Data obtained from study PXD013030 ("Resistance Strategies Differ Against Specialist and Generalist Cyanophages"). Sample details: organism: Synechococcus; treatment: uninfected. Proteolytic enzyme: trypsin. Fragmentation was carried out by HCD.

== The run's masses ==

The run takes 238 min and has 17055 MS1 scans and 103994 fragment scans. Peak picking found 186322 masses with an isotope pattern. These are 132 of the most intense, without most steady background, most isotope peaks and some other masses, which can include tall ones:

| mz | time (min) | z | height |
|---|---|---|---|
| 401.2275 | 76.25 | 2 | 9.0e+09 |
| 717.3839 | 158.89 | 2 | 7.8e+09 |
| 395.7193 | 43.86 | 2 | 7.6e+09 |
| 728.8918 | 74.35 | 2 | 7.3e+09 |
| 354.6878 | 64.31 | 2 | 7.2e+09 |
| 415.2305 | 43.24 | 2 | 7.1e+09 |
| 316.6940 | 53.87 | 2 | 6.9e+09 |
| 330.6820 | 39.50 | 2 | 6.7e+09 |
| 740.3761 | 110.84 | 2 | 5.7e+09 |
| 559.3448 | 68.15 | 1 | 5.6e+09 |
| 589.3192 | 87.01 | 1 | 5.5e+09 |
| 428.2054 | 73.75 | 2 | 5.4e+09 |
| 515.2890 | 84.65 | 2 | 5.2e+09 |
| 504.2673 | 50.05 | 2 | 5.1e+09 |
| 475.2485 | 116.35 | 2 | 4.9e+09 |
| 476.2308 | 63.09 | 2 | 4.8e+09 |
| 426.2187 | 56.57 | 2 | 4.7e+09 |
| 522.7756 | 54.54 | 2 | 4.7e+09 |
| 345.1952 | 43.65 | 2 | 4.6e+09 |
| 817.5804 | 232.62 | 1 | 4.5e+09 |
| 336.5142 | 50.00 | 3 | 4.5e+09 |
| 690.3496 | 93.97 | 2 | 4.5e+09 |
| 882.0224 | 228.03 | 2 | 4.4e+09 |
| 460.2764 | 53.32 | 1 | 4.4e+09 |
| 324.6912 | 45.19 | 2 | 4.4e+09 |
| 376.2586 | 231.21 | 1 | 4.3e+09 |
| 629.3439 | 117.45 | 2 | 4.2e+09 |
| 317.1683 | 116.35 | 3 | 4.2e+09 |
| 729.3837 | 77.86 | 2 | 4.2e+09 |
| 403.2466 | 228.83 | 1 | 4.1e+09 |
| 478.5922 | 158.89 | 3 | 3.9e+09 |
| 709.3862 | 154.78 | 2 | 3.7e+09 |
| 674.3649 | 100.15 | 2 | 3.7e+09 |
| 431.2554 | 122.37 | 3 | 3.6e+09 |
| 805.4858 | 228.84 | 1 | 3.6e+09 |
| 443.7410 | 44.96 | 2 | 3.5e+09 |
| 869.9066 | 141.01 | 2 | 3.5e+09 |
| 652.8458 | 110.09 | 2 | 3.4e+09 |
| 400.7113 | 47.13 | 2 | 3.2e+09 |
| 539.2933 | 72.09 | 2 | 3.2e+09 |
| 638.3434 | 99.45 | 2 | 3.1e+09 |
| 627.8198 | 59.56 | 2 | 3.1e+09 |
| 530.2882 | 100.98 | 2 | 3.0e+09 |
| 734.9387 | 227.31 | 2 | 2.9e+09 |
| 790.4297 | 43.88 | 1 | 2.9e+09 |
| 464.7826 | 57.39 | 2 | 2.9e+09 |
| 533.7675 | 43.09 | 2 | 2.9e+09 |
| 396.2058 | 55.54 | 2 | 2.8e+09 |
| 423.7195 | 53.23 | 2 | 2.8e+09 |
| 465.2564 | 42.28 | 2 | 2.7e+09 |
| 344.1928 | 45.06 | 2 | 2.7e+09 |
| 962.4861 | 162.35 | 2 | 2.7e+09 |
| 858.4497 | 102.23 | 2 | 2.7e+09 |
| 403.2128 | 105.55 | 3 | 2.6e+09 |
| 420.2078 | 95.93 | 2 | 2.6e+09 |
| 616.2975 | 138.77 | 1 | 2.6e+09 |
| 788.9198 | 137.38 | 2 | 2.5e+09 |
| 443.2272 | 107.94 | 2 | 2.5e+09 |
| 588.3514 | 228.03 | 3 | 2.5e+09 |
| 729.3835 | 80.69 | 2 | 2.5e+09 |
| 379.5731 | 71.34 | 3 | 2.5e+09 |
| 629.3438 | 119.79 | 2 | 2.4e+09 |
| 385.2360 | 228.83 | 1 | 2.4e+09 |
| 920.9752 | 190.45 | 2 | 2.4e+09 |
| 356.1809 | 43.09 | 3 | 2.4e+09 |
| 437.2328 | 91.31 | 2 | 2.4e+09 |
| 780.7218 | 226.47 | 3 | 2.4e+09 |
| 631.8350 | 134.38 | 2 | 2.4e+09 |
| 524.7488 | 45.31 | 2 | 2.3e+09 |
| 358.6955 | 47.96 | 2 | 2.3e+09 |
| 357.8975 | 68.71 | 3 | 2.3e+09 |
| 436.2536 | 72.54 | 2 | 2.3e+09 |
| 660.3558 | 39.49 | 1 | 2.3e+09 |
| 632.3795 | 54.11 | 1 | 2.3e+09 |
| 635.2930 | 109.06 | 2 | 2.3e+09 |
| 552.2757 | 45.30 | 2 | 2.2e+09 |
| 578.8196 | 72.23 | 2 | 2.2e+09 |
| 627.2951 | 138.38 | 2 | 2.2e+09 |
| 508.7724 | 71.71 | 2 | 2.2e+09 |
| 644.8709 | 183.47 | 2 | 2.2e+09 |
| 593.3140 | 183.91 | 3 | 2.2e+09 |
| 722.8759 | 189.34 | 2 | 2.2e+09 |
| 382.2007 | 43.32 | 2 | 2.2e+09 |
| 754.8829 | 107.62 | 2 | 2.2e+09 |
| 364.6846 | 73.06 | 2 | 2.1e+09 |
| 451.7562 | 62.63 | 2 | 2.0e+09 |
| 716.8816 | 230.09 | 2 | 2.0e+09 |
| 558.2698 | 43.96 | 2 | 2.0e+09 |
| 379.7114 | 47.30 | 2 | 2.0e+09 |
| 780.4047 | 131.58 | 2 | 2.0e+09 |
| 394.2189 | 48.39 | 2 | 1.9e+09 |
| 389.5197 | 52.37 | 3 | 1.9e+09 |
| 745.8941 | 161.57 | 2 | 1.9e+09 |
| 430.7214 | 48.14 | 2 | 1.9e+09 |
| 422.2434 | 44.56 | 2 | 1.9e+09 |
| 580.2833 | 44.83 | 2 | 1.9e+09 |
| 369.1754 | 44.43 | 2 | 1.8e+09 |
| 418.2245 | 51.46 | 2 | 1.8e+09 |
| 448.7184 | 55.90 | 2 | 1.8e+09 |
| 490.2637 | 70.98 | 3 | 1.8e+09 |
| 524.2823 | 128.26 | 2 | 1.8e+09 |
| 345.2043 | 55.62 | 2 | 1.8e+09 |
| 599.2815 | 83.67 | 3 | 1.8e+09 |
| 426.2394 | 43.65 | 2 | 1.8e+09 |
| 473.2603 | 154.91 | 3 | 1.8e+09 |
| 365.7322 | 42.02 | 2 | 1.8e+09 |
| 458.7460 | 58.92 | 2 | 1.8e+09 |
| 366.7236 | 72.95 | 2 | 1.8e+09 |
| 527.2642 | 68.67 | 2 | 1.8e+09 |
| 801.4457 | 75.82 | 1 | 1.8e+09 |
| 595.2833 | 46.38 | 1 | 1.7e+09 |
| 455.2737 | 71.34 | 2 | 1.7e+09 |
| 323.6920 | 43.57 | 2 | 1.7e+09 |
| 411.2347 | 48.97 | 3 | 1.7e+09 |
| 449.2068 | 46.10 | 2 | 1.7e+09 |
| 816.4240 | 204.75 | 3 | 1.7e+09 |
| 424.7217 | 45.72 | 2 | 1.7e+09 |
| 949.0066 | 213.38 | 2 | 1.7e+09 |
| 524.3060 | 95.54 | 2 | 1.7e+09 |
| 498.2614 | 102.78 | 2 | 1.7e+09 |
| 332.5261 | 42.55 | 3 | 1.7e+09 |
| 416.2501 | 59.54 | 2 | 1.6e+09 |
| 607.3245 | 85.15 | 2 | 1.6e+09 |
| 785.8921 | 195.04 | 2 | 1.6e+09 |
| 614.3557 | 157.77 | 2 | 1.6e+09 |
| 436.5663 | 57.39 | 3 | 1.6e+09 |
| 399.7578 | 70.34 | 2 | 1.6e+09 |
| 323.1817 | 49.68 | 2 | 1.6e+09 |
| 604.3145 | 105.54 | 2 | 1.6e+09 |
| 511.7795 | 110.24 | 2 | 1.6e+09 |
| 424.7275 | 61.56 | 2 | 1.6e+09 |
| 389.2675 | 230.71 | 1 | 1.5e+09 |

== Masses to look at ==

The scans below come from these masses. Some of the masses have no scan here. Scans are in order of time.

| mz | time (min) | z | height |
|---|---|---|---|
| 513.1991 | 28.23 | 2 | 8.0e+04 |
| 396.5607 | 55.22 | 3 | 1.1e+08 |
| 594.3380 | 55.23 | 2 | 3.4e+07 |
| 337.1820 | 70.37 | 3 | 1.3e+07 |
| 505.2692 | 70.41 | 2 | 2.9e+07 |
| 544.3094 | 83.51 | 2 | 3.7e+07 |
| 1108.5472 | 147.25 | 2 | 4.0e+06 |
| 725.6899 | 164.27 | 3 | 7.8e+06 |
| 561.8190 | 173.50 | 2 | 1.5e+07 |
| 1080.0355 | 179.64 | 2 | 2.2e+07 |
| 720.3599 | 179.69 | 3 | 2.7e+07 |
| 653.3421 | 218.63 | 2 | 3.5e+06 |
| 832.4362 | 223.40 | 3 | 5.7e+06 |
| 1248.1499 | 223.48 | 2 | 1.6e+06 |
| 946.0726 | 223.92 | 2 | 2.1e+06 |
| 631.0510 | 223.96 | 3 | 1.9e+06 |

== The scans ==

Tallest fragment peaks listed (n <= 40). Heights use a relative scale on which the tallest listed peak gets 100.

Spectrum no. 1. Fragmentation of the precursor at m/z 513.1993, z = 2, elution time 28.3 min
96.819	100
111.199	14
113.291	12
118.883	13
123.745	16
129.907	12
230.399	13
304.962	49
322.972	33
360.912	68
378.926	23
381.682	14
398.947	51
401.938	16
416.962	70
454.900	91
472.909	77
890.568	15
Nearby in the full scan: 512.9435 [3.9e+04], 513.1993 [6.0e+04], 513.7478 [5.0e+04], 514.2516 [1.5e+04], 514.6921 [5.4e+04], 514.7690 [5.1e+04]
Ranked matches: unknown

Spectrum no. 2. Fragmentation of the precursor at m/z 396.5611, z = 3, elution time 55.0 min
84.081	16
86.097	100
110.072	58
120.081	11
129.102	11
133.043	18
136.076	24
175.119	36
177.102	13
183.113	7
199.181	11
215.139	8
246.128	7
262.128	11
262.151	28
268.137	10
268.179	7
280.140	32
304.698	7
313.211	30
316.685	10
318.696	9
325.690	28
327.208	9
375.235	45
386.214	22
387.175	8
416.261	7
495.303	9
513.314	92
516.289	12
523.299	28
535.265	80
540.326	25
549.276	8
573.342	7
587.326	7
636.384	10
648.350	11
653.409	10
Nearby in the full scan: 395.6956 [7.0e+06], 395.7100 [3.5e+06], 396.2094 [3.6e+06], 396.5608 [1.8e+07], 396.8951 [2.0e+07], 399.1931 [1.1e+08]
Ranked matches:
1. KRPSALC[Carbamidomethyl]LSR (almost certain, 99%)
Identified fragments:
imm(K-NH3): 84.081
imm(L/I): 86.097
imm(C(cam)): 133.043
y1: 175.119
y2: 262.151
y4++: 268.137
b2-NH3: 268.179
b6-NH3++: 318.696
b6++: 327.208
y3: 375.235
b5-NH3: 523.299
y4: 535.265
b5: 540.326
b6-NH3: 636.384
y5: 648.350
b6: 653.409

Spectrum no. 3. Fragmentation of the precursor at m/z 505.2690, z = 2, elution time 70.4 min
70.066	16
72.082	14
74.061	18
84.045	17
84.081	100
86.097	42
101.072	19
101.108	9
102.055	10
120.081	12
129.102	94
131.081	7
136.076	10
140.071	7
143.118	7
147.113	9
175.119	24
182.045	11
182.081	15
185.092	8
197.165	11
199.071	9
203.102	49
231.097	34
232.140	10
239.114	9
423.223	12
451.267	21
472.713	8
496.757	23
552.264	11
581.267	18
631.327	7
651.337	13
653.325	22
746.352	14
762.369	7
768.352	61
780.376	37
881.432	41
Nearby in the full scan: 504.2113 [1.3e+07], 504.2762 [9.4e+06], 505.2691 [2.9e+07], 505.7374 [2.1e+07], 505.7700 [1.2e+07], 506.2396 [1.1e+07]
Ranked matches:
1. KLDSDYLR (almost certain, 99%)
Identified fragments:
imm(K-NH3): 84.081
imm(L/I): 86.097
a1: 101.108
imm(Y): 136.076
y1: 175.119
y3: 451.267
p-NH3++: 496.757
y5: 653.325
y6: 768.352
y7: 881.432
Probable second peptide in the scan: TEEVEFEK (2+, m/z 505.74): y1 147.113, b2 231.097, y3 423.223, y4 552.264, y5 651.337, y6 780.376

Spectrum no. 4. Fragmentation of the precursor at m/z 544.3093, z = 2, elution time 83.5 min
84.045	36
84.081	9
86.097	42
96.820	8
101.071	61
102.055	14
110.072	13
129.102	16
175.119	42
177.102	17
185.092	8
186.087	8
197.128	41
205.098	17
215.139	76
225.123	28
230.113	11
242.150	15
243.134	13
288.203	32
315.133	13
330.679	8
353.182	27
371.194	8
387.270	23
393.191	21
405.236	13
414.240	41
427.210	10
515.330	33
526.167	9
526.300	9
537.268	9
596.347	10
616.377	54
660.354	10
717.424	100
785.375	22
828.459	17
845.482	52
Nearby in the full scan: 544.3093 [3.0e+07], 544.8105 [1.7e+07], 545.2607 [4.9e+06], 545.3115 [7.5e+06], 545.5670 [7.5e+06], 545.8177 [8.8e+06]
Ranked matches:
1. ELQTTQVLR (almost certain, 99%)
Identified fragments:
imm(E-H2O): 84.045
imm(L/I): 86.097
imm(Q): 101.071
a1: 102.055
y1: 175.119
a2: 215.139
b2-H2O: 225.123
int. QT: 230.113
int. LQ: 242.150
b2: 243.134
y2: 288.203
b3-H2O: 353.182
b3: 371.194
y3: 387.270
y7-H2O++: 414.240
y4: 515.330
y5: 616.377
y6: 717.424
y7-NH3: 828.459
y7: 845.482

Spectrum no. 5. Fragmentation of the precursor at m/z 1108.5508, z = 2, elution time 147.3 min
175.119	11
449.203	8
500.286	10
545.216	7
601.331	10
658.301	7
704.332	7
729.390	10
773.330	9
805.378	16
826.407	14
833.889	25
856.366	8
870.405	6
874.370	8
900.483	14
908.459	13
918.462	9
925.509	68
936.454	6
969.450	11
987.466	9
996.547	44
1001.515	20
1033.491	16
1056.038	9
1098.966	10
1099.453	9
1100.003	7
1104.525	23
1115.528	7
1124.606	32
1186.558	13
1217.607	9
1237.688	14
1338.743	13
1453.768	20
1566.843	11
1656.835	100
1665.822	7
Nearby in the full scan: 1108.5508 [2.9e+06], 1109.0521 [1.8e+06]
Ranked matches:
1. SAGAEELDTLQAPVQM[Carbamidomethyl]TLER (less likely, 25%)
2. SAGAEELDTLQAPVQMTLE[Carbamidomethyl]R (less likely, 10%)
The fragments leave the site open.
Identified fragments under the best match:
y1: 175.119
y4-H2O: 500.286
b6: 545.216
b7: 658.301
b8: 773.330
b9-H2O: 856.366
b9: 874.370
b10-H2O: 969.450
b10: 987.466
y19-H2O++: 1056.038
b11: 1115.528
b12: 1186.558

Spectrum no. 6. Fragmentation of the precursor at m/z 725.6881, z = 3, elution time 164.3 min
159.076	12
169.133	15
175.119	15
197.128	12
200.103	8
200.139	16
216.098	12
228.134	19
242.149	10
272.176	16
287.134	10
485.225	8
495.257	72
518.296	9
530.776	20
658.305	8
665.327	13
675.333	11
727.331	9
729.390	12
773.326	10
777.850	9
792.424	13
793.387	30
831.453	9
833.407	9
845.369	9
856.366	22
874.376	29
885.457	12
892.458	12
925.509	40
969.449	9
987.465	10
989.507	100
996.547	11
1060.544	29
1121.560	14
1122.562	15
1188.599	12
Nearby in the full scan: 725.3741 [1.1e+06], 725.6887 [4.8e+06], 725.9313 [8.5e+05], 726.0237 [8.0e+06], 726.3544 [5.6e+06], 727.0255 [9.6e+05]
Ranked matches:
1. SAGAEELDTLQAPVQM[Oxidation]TLER (almost certain, 99%)
Identified fragments:
b2: 159.076
int. PV-CO: 169.133
y1: 175.119
int. PV: 197.128
int. QA: 200.103
int. VQ-CO: 200.139
b3: 216.098
int. VQ: 228.134
int. LQ: 242.149
b4: 287.134
y8++: 495.257
y4: 518.296
y9++: 530.776
b7: 658.305
y5: 665.327
y6-CH4SO: 729.390
b8: 773.326
y6: 793.387
b9-H2O: 856.366
b9: 874.376
y7: 892.458
y8-CH4SO: 925.509
b10-H2O: 969.449
b10: 987.465
y8: 989.507
y9-CH4SO: 996.547
y9: 1060.544
y10: 1188.599

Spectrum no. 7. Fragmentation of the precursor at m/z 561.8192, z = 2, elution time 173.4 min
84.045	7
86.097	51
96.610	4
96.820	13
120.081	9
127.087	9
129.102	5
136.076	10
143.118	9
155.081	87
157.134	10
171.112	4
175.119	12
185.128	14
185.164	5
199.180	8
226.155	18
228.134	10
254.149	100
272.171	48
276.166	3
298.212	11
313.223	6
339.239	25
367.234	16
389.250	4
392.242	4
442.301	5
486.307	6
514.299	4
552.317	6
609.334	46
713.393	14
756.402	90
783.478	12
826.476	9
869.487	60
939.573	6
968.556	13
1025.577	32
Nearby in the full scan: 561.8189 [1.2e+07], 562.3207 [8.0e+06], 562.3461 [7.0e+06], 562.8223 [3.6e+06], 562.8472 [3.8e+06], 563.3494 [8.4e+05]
Ranked matches:
1. PGVIFGYLTR (almost certain, 99%)
Identified fragments:
imm(L/I): 86.097
imm(F): 120.081
a2: 127.087
imm(Y): 136.076
b2: 155.081
y1: 175.119
a3: 226.155
b3: 254.149
y2: 276.166
a4: 339.239
b4: 367.234
y3: 389.250
a5: 486.307
b5: 514.299
y4: 552.317
y5: 609.334
y6: 756.402
y7: 869.487
y8: 968.556
y9: 1025.577

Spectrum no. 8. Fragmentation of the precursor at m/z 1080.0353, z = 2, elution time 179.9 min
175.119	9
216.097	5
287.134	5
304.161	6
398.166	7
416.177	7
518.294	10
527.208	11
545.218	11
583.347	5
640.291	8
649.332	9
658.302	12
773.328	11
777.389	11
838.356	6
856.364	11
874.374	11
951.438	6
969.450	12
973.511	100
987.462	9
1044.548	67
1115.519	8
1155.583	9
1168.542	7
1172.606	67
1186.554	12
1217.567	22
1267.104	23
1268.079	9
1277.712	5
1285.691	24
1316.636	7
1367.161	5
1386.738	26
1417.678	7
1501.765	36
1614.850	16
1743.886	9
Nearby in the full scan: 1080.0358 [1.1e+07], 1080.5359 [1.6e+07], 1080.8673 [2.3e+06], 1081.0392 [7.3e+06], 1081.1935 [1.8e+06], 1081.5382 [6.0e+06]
Relative to scan 6, this peptide measures about 15.99 Da lighter. Recurring here: scan 6's b3, b4, b7, b8, b9, b10, y1 and y4. Moved by the same mass: that scan's y5 to 649.332, y6 to 777.389, y8 to 973.511, y9 to 1044.548, y10 to 1172.606.
Ranked matches:
1. SAGAEELDTLQAPVQMTLER (almost certain, 99%)
Identified fragments:
y1: 175.119
b3: 216.097
b4: 287.134
y2: 304.161
b5-H2O: 398.166
b5: 416.177
y4: 518.294
b6-H2O: 527.208
b6: 545.218
b7-H2O: 640.291
y5: 649.332
b7: 658.302
b8: 773.328
y6: 777.389
b9-H2O: 856.364
b9: 874.374
b10-H2O: 969.450
y8: 973.511
b10: 987.462
y9: 1044.548
b11: 1115.519
y10-NH3: 1155.583
b12-H2O: 1168.542
y10: 1172.606
b12: 1186.554
y11: 1285.691
y12: 1386.738
y13: 1501.765
y14: 1614.850
y15: 1743.886

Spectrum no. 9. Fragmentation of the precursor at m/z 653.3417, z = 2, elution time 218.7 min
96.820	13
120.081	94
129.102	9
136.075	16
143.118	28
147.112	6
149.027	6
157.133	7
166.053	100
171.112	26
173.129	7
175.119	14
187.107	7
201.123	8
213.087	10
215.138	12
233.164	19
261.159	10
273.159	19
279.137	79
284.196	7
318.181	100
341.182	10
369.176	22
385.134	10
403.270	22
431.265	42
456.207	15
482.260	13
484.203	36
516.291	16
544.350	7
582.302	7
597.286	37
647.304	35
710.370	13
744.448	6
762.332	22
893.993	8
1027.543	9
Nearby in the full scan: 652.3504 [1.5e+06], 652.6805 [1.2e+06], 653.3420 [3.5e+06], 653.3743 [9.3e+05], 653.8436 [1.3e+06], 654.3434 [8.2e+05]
Ranked matches:
1. GLFIIDPDGVIM[Oxidation] (almost certain, 99%)
Identified fragments:
imm(F): 120.081
a2: 143.118
y1: 166.053
b2: 171.112
int. DP: 213.087
y2-CH4SO: 215.138
int. LF-CO: 233.164
int. LF: 261.159
y2: 279.137
b3: 318.181
int. PDGV: 369.176
int. DPDG: 385.134
a4: 403.270
b4: 431.265
int. PDGVI: 482.260
b5: 544.350
y6: 647.304
y7: 762.332
b10: 1027.543

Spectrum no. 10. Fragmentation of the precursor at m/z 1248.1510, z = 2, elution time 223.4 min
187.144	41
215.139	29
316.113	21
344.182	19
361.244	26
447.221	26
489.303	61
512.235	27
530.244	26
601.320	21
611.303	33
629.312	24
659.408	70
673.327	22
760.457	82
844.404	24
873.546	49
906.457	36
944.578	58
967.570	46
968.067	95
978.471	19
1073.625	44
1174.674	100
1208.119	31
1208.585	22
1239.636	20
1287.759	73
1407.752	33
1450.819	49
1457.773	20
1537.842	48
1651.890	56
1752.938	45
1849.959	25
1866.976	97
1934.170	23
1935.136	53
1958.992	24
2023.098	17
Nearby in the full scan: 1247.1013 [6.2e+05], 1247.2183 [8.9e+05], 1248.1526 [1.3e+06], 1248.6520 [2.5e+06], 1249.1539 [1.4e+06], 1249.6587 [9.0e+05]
Ranked matches:
1. TIEEGVNTNSYLTEALTGIQTIK (almost certain, 99%)
Identified fragments:
a2: 187.144
b2: 215.139
int. EEG: 316.113
b3: 344.182
y3: 361.244
y4: 489.303
b5-H2O: 512.235
b5: 530.244
a6: 601.320
b6-H2O: 611.303
b6: 629.312
y6: 659.408
y7: 760.457
b8: 844.404
y8: 873.546
y9: 944.578
y10: 1073.625
y11: 1174.674
p-NH3++: 1239.636
y12: 1287.759
y13: 1450.819
y14: 1537.842
y15: 1651.890
y16: 1752.938
y17-NH3: 1849.959
y17: 1866.976

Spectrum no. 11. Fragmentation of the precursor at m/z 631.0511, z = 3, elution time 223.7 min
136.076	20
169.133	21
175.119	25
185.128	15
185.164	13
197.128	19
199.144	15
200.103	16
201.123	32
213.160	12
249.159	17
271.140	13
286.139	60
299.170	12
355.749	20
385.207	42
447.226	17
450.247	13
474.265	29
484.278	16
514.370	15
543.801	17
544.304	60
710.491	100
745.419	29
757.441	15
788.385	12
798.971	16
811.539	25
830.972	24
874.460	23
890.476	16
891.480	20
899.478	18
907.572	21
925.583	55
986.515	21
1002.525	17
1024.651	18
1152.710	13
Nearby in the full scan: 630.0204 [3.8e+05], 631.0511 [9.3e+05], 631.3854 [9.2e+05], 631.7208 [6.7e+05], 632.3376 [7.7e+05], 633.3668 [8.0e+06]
Ranked matches:
1. ADVVVLAAGAVNTPVILLR (almost certain, 99%)
Identified fragments:
int. PV-CO: 169.133
y1: 175.119
int. LA: 185.128
int. VL-CO: 185.164
int. PV: 197.128
int. VV: 199.144
int. AAG: 200.103
int. VL: 213.160
int. AAGA: 271.140
b3: 286.139
int. AGAV: 299.170
y6++: 355.749
b4: 385.207
b5: 484.278
y4: 514.370
y6: 710.491
y7: 811.539
y8-H2O: 907.572
y8: 925.583
y9: 1024.651
y11: 1152.710

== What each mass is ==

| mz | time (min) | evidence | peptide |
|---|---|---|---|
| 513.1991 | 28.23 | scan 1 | unassigned |
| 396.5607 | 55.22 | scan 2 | KRPSALC[Carbamidomethyl]LSR |
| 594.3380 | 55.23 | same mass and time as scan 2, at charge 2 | KRPSALC[Carbamidomethyl]LSR |
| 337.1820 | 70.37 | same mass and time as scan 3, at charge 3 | KLDSDYLR |
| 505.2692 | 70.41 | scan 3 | KLDSDYLR |
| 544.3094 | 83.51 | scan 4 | ELQTTQVLR |
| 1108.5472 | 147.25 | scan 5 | SAGAEELDTLQAPVQM[Carbamidomethyl]TLER (only a guess) |
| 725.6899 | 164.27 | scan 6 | SAGAEELDTLQAPVQM[Oxidation]TLER |
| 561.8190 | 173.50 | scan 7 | PGVIFGYLTR |
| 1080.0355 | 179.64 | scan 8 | SAGAEELDTLQAPVQMTLER |
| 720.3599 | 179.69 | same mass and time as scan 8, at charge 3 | SAGAEELDTLQAPVQMTLER |
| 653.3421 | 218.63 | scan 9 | GLFIIDPDGVIM[Oxidation] |
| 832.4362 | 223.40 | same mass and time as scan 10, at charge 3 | TIEEGVNTNSYLTEALTGIQTIK |
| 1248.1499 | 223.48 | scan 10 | TIEEGVNTNSYLTEALTGIQTIK |
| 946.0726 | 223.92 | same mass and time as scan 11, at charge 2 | ADVVVLAAGAVNTPVILLR |
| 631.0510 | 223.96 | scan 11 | ADVVVLAAGAVNTPVILLR |